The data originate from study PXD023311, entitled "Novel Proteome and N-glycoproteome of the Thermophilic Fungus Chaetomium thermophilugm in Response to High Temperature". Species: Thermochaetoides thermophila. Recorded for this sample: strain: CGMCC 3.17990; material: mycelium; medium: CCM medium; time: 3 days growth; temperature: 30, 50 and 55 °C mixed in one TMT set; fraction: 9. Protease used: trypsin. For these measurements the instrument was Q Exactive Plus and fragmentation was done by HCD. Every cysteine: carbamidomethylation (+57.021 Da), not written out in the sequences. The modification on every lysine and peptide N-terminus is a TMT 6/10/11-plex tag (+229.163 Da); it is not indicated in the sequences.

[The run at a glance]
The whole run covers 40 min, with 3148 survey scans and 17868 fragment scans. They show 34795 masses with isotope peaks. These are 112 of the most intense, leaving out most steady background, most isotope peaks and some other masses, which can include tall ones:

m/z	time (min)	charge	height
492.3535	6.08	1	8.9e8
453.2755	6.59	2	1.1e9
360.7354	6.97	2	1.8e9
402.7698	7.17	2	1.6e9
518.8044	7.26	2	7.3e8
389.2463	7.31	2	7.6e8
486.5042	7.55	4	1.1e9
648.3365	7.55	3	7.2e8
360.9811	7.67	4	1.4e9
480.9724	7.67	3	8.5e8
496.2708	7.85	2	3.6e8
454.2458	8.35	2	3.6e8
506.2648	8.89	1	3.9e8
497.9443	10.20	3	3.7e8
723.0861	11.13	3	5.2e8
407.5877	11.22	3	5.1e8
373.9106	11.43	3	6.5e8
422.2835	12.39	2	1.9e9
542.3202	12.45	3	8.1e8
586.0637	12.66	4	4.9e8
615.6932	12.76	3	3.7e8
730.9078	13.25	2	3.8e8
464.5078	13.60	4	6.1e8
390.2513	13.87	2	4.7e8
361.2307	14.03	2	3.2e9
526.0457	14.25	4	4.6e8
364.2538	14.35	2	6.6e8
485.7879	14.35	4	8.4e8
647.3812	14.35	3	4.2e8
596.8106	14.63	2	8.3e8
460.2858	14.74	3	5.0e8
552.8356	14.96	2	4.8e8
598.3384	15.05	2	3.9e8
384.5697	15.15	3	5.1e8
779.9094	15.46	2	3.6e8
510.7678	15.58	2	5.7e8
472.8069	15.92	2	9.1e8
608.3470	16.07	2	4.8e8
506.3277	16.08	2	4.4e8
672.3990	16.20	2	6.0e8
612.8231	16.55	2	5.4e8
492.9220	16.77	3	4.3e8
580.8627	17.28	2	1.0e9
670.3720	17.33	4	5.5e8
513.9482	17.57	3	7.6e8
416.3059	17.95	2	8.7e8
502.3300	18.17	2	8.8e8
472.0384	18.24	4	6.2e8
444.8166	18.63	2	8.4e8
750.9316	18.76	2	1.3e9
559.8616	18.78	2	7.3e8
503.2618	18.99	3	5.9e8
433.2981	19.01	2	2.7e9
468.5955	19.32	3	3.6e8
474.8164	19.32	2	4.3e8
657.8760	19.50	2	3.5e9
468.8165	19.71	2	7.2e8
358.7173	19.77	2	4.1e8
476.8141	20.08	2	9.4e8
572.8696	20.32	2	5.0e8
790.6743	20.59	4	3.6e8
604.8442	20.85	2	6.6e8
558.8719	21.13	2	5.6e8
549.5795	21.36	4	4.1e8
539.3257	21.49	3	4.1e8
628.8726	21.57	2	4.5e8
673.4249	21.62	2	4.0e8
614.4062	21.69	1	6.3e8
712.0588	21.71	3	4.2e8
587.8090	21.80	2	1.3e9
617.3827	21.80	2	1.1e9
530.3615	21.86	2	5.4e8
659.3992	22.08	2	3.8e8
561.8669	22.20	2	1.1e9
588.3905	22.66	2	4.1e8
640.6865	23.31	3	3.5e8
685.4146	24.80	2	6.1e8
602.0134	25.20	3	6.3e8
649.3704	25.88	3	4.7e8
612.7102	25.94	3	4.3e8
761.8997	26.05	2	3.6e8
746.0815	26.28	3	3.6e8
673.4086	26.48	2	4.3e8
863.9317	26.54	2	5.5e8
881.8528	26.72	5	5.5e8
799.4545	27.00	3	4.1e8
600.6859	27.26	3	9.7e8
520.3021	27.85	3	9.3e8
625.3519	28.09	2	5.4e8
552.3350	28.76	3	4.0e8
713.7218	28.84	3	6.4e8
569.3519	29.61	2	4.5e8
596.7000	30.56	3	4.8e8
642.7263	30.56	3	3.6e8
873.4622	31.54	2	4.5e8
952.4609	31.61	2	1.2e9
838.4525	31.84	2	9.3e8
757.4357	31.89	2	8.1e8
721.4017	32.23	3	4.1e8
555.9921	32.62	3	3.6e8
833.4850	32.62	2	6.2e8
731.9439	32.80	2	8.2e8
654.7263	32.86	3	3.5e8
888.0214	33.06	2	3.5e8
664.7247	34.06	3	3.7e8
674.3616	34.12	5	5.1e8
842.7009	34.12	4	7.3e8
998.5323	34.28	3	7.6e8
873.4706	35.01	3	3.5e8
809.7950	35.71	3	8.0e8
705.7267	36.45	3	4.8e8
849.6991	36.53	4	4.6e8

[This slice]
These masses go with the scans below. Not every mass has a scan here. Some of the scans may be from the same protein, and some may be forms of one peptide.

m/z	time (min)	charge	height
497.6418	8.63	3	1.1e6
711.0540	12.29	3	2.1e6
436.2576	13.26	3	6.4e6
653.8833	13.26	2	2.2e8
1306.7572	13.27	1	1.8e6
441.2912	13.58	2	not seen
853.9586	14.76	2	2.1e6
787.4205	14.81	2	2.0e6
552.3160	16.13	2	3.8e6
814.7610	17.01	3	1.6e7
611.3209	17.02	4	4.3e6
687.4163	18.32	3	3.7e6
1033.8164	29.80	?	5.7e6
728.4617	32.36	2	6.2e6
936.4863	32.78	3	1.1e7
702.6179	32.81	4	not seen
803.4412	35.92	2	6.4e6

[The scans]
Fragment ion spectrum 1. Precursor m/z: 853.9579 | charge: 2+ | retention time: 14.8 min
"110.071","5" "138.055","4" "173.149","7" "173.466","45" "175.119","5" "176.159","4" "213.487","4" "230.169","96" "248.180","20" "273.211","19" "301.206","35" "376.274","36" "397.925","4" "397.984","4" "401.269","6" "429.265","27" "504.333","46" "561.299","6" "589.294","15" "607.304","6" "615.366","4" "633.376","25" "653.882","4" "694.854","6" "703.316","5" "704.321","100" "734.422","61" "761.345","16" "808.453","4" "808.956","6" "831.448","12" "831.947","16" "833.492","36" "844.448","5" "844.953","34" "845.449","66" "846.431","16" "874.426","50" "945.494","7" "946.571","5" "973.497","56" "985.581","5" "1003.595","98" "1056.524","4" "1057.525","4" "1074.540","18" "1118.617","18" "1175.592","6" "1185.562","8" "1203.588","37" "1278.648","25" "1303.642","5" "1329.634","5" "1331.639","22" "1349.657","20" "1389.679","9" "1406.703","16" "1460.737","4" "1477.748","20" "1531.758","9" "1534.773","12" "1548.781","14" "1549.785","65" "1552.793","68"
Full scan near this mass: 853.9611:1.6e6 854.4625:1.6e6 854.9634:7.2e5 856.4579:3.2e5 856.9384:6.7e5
Call: AQCDGLVTEQK, probability 99%
From: Conserved oligomeric Golgi complex subunit 3 (CTHT_0016260, G0S277, Chaetomium thermophilum)
Annotation: y_1 +K at 376.274, y_2 +Q at 504.333, y_3 +E at 633.376, y_4 +T at 734.422, y_5 +V at 833.492, y_6 +L at 946.571, y_7 +G at 1003.595, y_8 +D at 1118.617, y_9 +C at 1278.648, y_10 +Q at 1406.703, b_1 +A at 301.206, b_2 +Q at 429.265, b_3 +C at 589.294, b_4 +D at 704.321, b_5 +G at 761.345, b_6 +L at 874.426, b_7 +V at 973.497, b_8 +T at 1074.540, b_9 +E at 1203.588, b_10 +Q at 1331.639, y_3-H2O at 615.366, y_7-H2O at 985.581, y_10-NH3 at 1389.679, y_10-H2O 2+ at 694.854, b_8-H2O at 1056.524, b_8-NH3 at 1057.525, b_9-H2O at 1185.562, a_1 at 273.211, a_2 at 401.269, a_3 at 561.299, a_6 at 846.431, a_7 at 945.494, a_9 at 1175.592, a_10 at 1303.642, prec-H2O 2+ at 844.953, prec-NH3 2+ at 845.449, cleaved tag at 230.169

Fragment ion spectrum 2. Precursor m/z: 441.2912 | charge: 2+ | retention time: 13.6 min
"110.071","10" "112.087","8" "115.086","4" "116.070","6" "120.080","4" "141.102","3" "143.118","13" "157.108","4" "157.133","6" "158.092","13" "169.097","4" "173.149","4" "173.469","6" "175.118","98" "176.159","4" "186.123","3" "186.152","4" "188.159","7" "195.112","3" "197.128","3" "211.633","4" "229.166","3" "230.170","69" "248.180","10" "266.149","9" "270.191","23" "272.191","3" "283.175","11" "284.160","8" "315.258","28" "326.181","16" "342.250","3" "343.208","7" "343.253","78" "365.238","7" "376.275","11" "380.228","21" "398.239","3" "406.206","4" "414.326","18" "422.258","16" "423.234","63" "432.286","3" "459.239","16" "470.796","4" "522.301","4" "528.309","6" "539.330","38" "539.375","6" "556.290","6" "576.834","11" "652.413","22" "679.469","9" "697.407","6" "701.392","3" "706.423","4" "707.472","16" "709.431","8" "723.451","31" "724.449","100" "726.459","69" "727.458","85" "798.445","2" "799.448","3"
Call: unidentified

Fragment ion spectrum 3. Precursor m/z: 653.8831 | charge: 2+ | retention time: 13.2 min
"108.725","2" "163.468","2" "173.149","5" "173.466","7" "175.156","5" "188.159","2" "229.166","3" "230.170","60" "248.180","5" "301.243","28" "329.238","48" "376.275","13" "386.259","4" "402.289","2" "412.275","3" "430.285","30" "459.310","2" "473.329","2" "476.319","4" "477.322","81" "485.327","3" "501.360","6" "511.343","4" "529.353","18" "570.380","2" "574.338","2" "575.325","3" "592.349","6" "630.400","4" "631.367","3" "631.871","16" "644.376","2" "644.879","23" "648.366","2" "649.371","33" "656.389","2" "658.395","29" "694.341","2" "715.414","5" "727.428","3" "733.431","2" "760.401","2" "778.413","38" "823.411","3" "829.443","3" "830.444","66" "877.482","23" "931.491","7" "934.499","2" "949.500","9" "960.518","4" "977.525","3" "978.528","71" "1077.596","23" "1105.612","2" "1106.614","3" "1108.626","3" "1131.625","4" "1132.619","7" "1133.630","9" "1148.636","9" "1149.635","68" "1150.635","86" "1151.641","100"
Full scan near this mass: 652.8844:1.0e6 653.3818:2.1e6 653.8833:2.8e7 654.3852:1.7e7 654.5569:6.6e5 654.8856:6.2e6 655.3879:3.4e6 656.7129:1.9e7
Call: VTVEGDTK, probability 99%
From: Uncharacterized protein (CTHT_0003710, G0RZP6, Chaetomium thermophilum)
Annotation: y_1 +K at 376.275, y_2 +T at 477.322, y_3 +D at 592.349, y_4 +G at 649.371, y_5 +E at 778.413, y_6 +V at 877.482, y_7 +T at 978.528, b_1 +V at 329.238, b_2 +T at 430.285, b_3 +V at 529.353, b_4 +E at 658.395, b_5 +G at 715.414, b_6 +D at 830.444, b_7 +T at 931.491, y_2-H2O at 459.310, y_3-H2O at 574.338, y_3-NH3 at 575.325, y_5-H2O at 760.401, y_7-H2O at 960.518, b_2-H2O at 412.275, b_3-H2O at 511.343, a_1 at 301.243, a_2 at 402.289, a_3 at 501.360, a_4 at 630.400, prec-H2O 2+ at 644.879, cleaved tag at 230.170

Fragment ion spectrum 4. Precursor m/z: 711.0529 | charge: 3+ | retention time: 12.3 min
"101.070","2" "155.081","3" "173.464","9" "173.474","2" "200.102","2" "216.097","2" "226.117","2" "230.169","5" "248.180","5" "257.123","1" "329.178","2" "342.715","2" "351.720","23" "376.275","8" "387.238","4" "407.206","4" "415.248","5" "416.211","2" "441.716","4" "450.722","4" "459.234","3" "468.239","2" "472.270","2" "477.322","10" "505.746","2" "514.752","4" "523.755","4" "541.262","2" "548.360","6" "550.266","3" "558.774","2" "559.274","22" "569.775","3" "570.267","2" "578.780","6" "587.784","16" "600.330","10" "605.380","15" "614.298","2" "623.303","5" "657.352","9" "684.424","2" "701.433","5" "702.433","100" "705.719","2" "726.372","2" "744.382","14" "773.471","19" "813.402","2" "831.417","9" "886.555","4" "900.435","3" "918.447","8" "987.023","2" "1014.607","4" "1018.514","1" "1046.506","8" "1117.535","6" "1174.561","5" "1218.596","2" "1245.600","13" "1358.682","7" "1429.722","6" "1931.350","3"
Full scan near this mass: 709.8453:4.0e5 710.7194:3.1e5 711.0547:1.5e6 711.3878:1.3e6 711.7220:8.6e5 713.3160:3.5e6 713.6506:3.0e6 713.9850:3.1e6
Call: GQGQGSSSQAGALAPGATK, probability 99%
From: Putative GTPase activating protein (CTHT_0062480, G0SE54, Chaetomium thermophilum)
Annotation: y_1 +K at 376.275, y_2 +T at 477.322, y_3 +A at 548.360, y_4 +G at 605.380, y_5 +P at 702.433, y_5 2+ at 351.720, y_6 +A at 773.471, y_6 2+ at 387.238, y_7 +L at 886.555, y_9 +GA at 1014.607, b_2 +GQ at 415.248, b_3 +G at 472.270, b_4 +Q at 600.330, b_5 +G at 657.352, b_6 +S at 744.382, b_7 +S at 831.417, b_8 +S at 918.447, b_9 +Q at 1046.506, b_10 +A at 1117.535, b_11 +G at 1174.561, b_12 +A at 1245.600, b_13 +L at 1358.682, b_14 +A at 1429.722, y_5-H2O at 684.424, y_5-H2O 2+ at 342.715, b_6-H2O at 726.372, b_7-H2O at 813.402, b_8-H2O at 900.435, a_9 at 1018.514, int(PG) at 155.081, int(QA) at 200.102, int(SQ) at 216.097, int(APG) at 226.117, int(QAG) at 257.123, imm(Q) at 101.070, cleaved tag at 230.169

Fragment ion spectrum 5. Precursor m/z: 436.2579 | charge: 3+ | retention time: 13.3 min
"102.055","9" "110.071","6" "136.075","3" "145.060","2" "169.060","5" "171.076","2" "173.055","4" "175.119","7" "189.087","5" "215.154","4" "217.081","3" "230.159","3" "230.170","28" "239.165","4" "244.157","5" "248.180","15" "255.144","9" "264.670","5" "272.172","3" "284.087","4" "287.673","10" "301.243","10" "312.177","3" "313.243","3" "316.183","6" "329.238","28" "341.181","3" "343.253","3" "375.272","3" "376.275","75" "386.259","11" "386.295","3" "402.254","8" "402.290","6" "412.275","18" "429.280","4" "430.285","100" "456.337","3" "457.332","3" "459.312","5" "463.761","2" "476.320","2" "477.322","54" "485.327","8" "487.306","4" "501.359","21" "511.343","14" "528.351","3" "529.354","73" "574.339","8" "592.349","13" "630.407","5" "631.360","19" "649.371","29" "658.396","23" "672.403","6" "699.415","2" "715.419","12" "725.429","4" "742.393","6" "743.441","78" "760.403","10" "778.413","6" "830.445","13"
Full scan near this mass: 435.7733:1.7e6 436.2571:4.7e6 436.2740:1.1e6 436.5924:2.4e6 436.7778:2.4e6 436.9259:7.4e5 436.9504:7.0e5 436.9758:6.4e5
The same neutral mass as scan 3, in a different charge state and at about the same time. Shared peaks include scan 3's b_4, b_5, b_6, y_1, y_2, y_3, y_4 and y_5.
Call: VTVEGDTK, probability 99%
From: Uncharacterized protein (CTHT_0003710, G0RZP6, Chaetomium thermophilum)
Annotation: y_1 +K at 376.275, y_2 +T at 477.322, y_2 2+ at 239.165, y_3 +D at 592.349, y_4 +G at 649.371, y_5 +E at 778.413, b_1 +V at 329.238, b_2 +T at 430.285, b_3 +V at 529.354, b_4 +E at 658.396, b_5 +G at 715.419, b_6 +D at 830.445, y_2-H2O at 459.312, y_2-H2O 2+ at 230.159, y_3-H2O at 574.339, y_3-H2O 2+ at 287.673, y_4-H2O at 631.360, y_4-H2O 2+ at 316.183, y_5-H2O at 760.403, b_2-H2O at 412.275, b_3-H2O at 511.343, a_1 at 301.243, a_2 at 402.290, a_3 at 501.359, int(GD-CO) at 145.060, int(GD) at 173.055, int(DT-CO) at 189.087, int(DT) at 217.081, imm(E) at 102.055, cleaved tag at 230.170

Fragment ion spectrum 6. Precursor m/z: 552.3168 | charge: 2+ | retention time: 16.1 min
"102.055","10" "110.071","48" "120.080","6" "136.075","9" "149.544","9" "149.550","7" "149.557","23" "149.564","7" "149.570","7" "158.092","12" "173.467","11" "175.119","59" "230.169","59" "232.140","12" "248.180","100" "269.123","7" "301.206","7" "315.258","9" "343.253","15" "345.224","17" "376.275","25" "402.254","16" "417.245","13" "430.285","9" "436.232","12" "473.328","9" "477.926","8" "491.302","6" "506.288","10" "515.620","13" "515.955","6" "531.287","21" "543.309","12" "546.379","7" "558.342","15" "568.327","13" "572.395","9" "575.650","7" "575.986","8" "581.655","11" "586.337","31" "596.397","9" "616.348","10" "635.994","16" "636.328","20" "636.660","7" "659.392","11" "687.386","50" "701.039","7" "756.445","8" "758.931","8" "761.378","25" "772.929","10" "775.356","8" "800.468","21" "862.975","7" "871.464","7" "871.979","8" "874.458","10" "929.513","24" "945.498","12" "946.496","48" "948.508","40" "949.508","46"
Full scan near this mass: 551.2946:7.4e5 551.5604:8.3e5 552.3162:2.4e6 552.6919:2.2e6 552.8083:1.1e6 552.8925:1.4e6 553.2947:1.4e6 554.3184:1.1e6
Call: LSAGELER, probability 80%
From: Hydrolase-like protein (CTHT_0003150, G0RZJ2, Chaetomium thermophilum), if the peptide is right
Annotation: y_1 +R at 175.119, y_3 +LE at 417.245, y_7 at 761.378, b_1 +L at 343.253, b_2 +S at 430.285, b_4 +AG at 558.342, b_5 +E at 687.386, b_6 +L at 800.468, b_7 +E at 929.513, y_1-NH3 at 158.092, a_1 at 315.258, a_3 at 473.328, a_5 at 659.392, prec-H2O 2+ at 543.309, imm(E) at 102.055, cleaved tag at 230.169

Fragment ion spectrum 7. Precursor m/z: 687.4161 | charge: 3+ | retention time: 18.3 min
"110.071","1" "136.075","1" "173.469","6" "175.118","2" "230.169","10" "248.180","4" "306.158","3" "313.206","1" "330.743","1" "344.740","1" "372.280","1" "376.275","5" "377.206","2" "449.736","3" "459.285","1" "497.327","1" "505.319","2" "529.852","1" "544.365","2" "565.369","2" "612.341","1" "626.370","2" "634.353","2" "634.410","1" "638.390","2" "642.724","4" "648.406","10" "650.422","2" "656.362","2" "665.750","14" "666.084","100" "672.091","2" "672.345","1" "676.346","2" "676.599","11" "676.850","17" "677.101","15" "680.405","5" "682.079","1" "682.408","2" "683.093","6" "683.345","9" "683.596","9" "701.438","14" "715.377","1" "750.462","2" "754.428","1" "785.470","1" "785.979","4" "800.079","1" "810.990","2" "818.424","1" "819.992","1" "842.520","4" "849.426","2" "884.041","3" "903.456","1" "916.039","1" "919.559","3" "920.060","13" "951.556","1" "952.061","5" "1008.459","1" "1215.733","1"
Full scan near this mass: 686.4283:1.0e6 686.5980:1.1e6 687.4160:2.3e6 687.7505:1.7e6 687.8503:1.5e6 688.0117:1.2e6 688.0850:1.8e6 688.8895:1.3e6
Call: M(+15.99)LAEAGLAKPVEK, probability 90%
From: leucine--tRNA ligase (CTHT_0067600, G0SGU5, Chaetomium thermophilum)
Annotation: y_1 +K at 376.275, y_2 +E at 505.319, y_4 +PV at 701.438, y_5 2+ +K at 529.852, y_6 2+ +A at 565.369, y_8 2+ +GL at 650.422, y_10 2+ +EA at 750.462, y_11 2+ +A at 785.979, y_12 2+ +L at 842.520, b_1 +M(+15.99) at 377.206, b_6 at 818.424, b_9 2+ +LAK at 680.405, b_3-CH4SO at 497.327, b_4-CH4SO at 626.370, b_6-CH4SO at 754.428, prec-CH4SO 3+ at 666.084, cleaved tag at 230.169

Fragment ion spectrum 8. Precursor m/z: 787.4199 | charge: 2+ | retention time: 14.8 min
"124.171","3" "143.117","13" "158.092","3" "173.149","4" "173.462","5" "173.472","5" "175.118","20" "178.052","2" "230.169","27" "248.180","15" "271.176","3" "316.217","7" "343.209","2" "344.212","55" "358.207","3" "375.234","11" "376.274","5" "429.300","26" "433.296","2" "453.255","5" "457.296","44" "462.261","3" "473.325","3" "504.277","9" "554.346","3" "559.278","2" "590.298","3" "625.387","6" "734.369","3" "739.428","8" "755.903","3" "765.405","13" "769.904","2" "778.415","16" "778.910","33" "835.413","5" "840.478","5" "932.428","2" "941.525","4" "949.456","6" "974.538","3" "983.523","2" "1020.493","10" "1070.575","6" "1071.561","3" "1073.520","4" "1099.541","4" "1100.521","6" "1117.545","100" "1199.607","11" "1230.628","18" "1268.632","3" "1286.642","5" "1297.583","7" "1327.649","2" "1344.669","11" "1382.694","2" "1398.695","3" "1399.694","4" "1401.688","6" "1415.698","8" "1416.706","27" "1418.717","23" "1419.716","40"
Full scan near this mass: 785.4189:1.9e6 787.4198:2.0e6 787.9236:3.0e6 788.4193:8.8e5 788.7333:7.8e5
Call: NLPANTTEESLR, probability 99%
From: Putative RNA binding protein (CTHT_0014730, G0S1T3, Chaetomium thermophilum)
Annotation: y_1 +R at 175.118, y_3 +SL at 375.234, y_4 +E at 504.277, y_6 +TE at 734.369, y_7 +T at 835.413, y_8 +N at 949.456, y_9 +A at 1020.493, y_10 +P at 1117.545, y_10 2+ at 559.278, y_11 +L at 1230.628, b_1 +N at 344.212, b_2 +L at 457.296, b_3 +P at 554.346, b_4 +A at 625.387, b_5 +N at 739.428, b_6 +T at 840.478, b_7 +T at 941.525, b_8 +E at 1070.575, b_9 +E at 1199.607, b_10 +S at 1286.642, y_1-NH3 at 158.092, y_2-NH3 at 271.176, y_3-NH3 at 358.207, y_8-NH3 at 932.428, y_10-H2O at 1099.541, y_10-NH3 at 1100.521, b_10-H2O at 1268.632, b_11-NH3 at 1382.694, a_1 at 316.217, a_2 at 429.300, prec-H2O 2+ at 778.415, prec-NH3 2+ at 778.910, cleaved tag at 230.169

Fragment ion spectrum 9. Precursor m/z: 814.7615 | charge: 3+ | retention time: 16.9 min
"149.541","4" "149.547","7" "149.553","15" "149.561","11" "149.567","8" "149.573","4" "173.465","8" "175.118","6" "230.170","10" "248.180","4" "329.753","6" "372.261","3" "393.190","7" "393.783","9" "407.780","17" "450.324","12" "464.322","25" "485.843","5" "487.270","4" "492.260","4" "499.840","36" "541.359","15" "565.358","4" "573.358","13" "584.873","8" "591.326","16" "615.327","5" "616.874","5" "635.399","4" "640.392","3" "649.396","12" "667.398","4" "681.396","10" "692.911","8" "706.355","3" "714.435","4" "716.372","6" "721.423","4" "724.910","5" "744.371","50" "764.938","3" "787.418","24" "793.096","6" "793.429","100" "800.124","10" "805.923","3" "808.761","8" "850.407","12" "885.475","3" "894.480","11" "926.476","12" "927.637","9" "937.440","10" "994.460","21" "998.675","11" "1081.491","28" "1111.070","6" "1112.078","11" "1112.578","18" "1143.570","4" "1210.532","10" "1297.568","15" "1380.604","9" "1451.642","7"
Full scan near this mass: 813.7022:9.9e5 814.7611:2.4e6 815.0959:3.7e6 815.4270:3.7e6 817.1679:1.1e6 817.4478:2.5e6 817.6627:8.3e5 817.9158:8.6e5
Call: KVGALAM(+15.99)SESGSGSDVVSMR, probability 99%
From: Isovaleryl-CoA dehydrogenase-like protein (CTHT_0013310, G0S1E5, Chaetomium thermophilum)
Annotation: y_1 +R at 175.118, y_3 +SM at 393.190, y_4 +V at 492.260, y_5 +V at 591.326, y_6 +D at 706.355, y_8 +GS at 850.407, y_9 +S at 937.440, y_10 +G at 994.460, y_11 +S at 1081.491, y_12 +E at 1210.532, y_13 +S at 1297.568, b_3 2+ +KVG at 372.261, b_4 2+ +A at 407.780, b_5 +L at 927.637, b_5 2+ at 464.322, b_6 +A at 998.675, b_6 2+ at 499.840, b_7 2+ +M(+15.99) at 573.358, b_8 2+ +S at 616.874, b_9 2+ +E at 681.396, b_10 2+ +S at 724.910, b_15 2+ at 926.476, y_14-CH4SO at 1380.604, y_15-CH4SO at 1451.642, prec-CH4SO 3+ at 793.429, prec-H2O 3+ at 808.761, cleaved tag at 230.170

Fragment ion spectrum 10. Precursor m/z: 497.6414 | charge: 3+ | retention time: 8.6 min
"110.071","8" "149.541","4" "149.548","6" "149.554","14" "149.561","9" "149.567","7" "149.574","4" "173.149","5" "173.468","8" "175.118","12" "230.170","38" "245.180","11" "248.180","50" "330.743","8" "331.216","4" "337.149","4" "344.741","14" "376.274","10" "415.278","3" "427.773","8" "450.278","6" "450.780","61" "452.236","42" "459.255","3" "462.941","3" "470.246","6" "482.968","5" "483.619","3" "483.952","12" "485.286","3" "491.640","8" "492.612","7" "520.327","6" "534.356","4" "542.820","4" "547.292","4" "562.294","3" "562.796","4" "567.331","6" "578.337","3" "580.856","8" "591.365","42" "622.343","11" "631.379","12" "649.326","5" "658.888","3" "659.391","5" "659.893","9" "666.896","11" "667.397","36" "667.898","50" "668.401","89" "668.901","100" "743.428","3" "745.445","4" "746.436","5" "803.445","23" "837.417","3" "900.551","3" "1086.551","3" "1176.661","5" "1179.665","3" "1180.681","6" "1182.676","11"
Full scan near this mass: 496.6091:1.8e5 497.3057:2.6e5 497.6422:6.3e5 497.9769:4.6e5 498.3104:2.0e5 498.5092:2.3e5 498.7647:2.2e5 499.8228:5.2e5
Call: TKPDAGSK, probability 99%
From: Isovaleryl-CoA dehydrogenase-like protein (CTHT_0013310, G0S1E5, Chaetomium thermophilum)
Annotation: y_1 +K at 376.274, y_3 +GS at 520.327, y_4 +A at 591.365, y_6 +PD at 803.445, y_7 2+ +K at 580.856, b_1 +T at 331.216, b_2 2+ +K at 344.741, b_4 +PD at 900.551, b_4 2+ at 450.780, prec-H2O 3+ at 491.640, cleaved tag at 230.170

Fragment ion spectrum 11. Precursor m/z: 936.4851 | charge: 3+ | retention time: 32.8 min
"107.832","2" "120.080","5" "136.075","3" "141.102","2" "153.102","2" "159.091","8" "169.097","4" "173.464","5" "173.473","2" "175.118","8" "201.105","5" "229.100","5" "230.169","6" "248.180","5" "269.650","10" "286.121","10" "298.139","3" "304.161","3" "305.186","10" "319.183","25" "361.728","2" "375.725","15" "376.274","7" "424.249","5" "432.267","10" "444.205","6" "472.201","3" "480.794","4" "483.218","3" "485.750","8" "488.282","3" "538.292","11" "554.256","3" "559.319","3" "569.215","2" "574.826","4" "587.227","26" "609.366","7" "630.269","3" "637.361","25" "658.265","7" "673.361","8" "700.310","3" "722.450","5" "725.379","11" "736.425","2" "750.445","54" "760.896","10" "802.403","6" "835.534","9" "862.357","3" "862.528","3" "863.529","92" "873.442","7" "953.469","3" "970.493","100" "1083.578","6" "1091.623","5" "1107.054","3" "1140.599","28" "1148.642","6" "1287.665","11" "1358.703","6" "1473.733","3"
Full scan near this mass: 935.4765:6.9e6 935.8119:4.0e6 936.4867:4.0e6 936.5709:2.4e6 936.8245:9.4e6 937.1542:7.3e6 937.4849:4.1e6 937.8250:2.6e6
Call: GHNVLLPMGWDAFGLPAENAAIER, probability 99%
From: leucine--tRNA ligase (CTHT_0067600, G0SGU5, Chaetomium thermophilum)
Annotation: y_1 +R at 175.118, y_2 +E at 304.161, y_4 +AI at 488.282, y_5 +A at 559.319, y_6 +N at 673.361, y_7 +E at 802.403, y_8 +A at 873.442, y_9 +P at 970.493, y_9 2+ at 485.750, y_10 +L at 1083.578, y_11 +G at 1140.599, y_12 +F at 1287.665, y_13 +A at 1358.703, y_14 +D at 1473.733, b_2 +GH at 424.249, b_3 +N at 538.292, b_3 2+ at 269.650, b_4 +V at 637.361, b_4 2+ at 319.183, b_5 +L at 750.445, b_5 2+ at 375.725, b_6 +L at 863.529, b_6 2+ at 432.267, b_7 2+ +P at 480.794, b_8 +M at 1091.623, b_9 +G at 1148.642, b_9 2+ at 574.826, b_11 2+ +WD at 725.379, b_12 2+ +A at 760.896, y_9-NH3 at 953.469, a_4 at 609.366, a_5 at 722.450, a_6 at 835.534, int(PA-CO) at 141.102, int(PA) at 169.097, int(PM-CO) at 201.105, int(PM) at 229.100, int(PMG) at 286.121, int(PAE) at 298.139, int(PMGW) at 472.201, int(PAENA) at 483.218, int(PAENAA) at 554.256, int(PMGWD) at 587.227, int(PMGWDA) at 658.265, imm(F) at 120.080, imm(W) at 159.091, cleaved tag at 230.169

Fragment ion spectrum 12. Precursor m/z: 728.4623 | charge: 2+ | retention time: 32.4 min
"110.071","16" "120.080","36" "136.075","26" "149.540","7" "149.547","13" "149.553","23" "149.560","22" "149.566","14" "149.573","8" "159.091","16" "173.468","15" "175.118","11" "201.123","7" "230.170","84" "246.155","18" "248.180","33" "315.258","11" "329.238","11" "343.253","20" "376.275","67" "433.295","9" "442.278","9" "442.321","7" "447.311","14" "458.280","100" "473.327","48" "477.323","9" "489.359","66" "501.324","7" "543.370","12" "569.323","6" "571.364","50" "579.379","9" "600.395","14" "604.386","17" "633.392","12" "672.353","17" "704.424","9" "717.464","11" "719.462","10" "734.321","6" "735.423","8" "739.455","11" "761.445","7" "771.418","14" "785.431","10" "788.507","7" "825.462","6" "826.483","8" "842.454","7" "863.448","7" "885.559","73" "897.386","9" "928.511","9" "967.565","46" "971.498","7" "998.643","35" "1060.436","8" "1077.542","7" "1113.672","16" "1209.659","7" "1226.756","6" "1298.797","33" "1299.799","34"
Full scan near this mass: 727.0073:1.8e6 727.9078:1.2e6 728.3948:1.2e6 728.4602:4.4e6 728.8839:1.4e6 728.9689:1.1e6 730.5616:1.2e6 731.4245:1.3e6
Call: LDLPALDLK, probability 99%
From: leucine--tRNA ligase (CTHT_0067600, G0SGU5, Chaetomium thermophilum)
Annotation: y_1 +K at 376.275, y_2 +L at 489.359, y_3 +D at 604.386, y_4 +L at 717.464, y_5 +A at 788.507, y_6 +P at 885.559, y_7 +L at 998.643, y_8 +D at 1113.672, b_1 +L at 343.253, b_2 +D at 458.280, b_3 +L at 571.364, b_5 +PA at 739.455, b_7 +LD at 967.565, a_1 at 315.258, a_3 at 543.370, prec-H2O 2+ at 719.462, cleaved tag at 230.170
Likely interfering peptide: AGDQAVAETFGSLAWAK, charge 3, m/z 727.39; its peaks: y_2 at 447.311, y_3 at 633.392, b_5 at 672.353, y_4 at 704.424, b_6 at 771.418, b_7 at 842.454, b_8 at 971.498

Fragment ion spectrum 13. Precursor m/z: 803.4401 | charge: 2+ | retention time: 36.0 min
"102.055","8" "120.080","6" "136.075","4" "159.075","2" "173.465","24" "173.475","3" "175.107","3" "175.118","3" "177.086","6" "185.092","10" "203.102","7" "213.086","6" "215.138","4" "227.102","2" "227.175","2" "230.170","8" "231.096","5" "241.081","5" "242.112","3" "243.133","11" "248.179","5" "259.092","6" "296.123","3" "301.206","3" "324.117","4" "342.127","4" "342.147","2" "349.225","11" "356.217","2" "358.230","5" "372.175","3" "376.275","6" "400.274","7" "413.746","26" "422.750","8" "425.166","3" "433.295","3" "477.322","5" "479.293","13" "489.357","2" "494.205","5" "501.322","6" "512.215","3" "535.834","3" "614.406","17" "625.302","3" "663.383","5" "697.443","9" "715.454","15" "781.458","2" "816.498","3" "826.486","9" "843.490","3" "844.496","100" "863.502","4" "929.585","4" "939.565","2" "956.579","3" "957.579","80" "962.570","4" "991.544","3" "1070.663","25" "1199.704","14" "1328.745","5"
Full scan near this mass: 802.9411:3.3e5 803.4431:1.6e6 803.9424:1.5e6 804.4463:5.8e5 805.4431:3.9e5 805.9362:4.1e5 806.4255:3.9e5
Call: AVTLTELLEETTG, probability 99%
From: Hydrolase-like protein (CTHT_0003150, G0RZJ2, Chaetomium thermophilum)
Annotation: y_2 +TG at 177.086, b_1 +A at 301.206, b_2 +V at 400.274, b_3 +T at 501.322, b_4 +L at 614.406, b_5 +T at 715.454, b_6 +E at 844.496, b_7 +L at 957.579, b_8 +L at 1070.663, b_9 +E at 1199.704, b_10 +E at 1328.745, y_2-H2O at 159.075, b_5-H2O at 697.443, b_6-H2O at 826.486, b_7-H2O at 939.565, a_6 at 816.498, a_7 at 929.585, int(TT-CO) at 175.107, int(TT-H2O) at 185.092, int(TT) at 203.102, int(TE-H2O) at 213.086, int(TL) at 215.138, int(LL) at 227.175, int(TE) at 231.096, int(EE-H2O) at 241.081, int(EL) at 243.133, int(EE) at 259.092, int(ELL) at 356.217, int(LEE) at 372.175, imm(E) at 102.055, cleaved tag at 230.170

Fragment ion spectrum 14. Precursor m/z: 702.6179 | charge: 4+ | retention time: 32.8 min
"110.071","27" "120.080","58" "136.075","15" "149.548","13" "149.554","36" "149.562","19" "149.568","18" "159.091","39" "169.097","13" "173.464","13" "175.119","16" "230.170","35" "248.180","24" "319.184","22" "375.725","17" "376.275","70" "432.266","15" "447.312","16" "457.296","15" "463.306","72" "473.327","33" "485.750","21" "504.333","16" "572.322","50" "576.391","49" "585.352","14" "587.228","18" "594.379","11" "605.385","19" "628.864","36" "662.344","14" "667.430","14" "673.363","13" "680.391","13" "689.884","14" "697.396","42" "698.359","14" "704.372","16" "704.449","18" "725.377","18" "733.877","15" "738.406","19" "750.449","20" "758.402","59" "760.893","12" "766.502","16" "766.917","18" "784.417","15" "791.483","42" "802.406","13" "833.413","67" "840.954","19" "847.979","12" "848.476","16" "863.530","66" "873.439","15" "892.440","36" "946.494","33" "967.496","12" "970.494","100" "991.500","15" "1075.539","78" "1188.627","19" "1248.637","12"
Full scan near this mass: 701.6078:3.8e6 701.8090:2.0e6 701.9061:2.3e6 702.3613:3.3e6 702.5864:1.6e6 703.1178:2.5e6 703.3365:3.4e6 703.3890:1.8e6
Same neutral mass as scan 11, at another charge and at about the same time. Recurring here: that scan's b_11 2+, b_12 2+, y_1, y_6, y_7, y_8, y_9 and y_9 2+.
Call: GHNVLLPMGWDAFGLPAENAAIER, probability 90%
From: leucine--tRNA ligase (CTHT_0067600, G0SGU5, Chaetomium thermophilum)
Annotation: y_1 +R at 175.119, y_6 at 673.363, y_7 +E at 802.406, y_8 +A at 873.439, y_9 +P at 970.494, y_9 2+ at 485.750, b_4 2+ at 319.184, b_5 +L at 750.449, b_5 2+ at 375.725, b_6 +L at 863.530, b_6 2+ at 432.266, b_11 2+ at 725.377, b_12 2+ +A at 760.893, prec-NH3 4+ at 698.359, int(PMGWD) at 587.228, imm(H) at 110.071, imm(F) at 120.080, imm(W) at 159.091, cleaved tag at 230.170

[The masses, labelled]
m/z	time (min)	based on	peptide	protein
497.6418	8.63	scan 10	TKPDAGSK	Isovaleryl-CoA dehydrogenase-like protein (G0S1E5)
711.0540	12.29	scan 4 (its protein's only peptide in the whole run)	GQGQGSSSQAGALAPGATK	Putative GTPase activating protein (G0SE54) (rests on one peptide)
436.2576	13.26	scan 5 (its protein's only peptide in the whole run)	VTVEGDTK	Uncharacterized protein (G0RZP6) (rests on one peptide)
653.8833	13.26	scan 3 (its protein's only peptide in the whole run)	VTVEGDTK	Uncharacterized protein (G0RZP6) (rests on one peptide)
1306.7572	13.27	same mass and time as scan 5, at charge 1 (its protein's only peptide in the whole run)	VTVEGDTK	Uncharacterized protein (G0RZP6) (rests on one peptide)
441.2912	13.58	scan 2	unknown	-
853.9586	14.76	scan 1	AQCDGLVTEQK	Conserved oligomeric Golgi complex subunit 3 (G0S277)
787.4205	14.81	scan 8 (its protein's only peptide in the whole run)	NLPANTTEESLR	Putative RNA binding protein (G0S1T3) (rests on one peptide)
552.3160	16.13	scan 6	LSAGELER (uncertain)	Hydrolase-like protein (G0RZJ2), if the peptide is right
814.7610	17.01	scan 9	KVGALAM(+15.99)SESGSGSDVVSMR	Isovaleryl-CoA dehydrogenase-like protein (G0S1E5)
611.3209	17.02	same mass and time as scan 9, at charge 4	KVGALAM(+15.99)SESGSGSDVVSMR	Isovaleryl-CoA dehydrogenase-like protein (G0S1E5)
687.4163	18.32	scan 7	M(+15.99)LAEAGLAKPVEK	leucine--tRNA ligase (G0SGU5)
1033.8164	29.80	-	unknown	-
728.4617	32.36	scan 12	LDLPALDLK	leucine--tRNA ligase (G0SGU5)
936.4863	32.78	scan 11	GHNVLLPMGWDAFGLPAENAAIER	leucine--tRNA ligase (G0SGU5)
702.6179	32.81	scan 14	GHNVLLPMGWDAFGLPAENAAIER	leucine--tRNA ligase (G0SGU5)
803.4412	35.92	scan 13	AVTLTELLEETTG	Hydrolase-like protein (G0RZJ2)

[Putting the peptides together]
- Scans 7, 11, 12 and 14: 3 peptides of leucine--tRNA ligase (CTHT_0067600, G0SGU5, Chaetomium thermophilum). These scans cover residues 45-53, 110-133 and 457-469 of its 941 residues.
- Scans 9 and 10: 2 peptides of Isovaleryl-CoA dehydrogenase-like protein (CTHT_0013310, G0S1E5, Chaetomium thermophilum). These scans cover residues 168-187 and 221-228 of its 439 residues.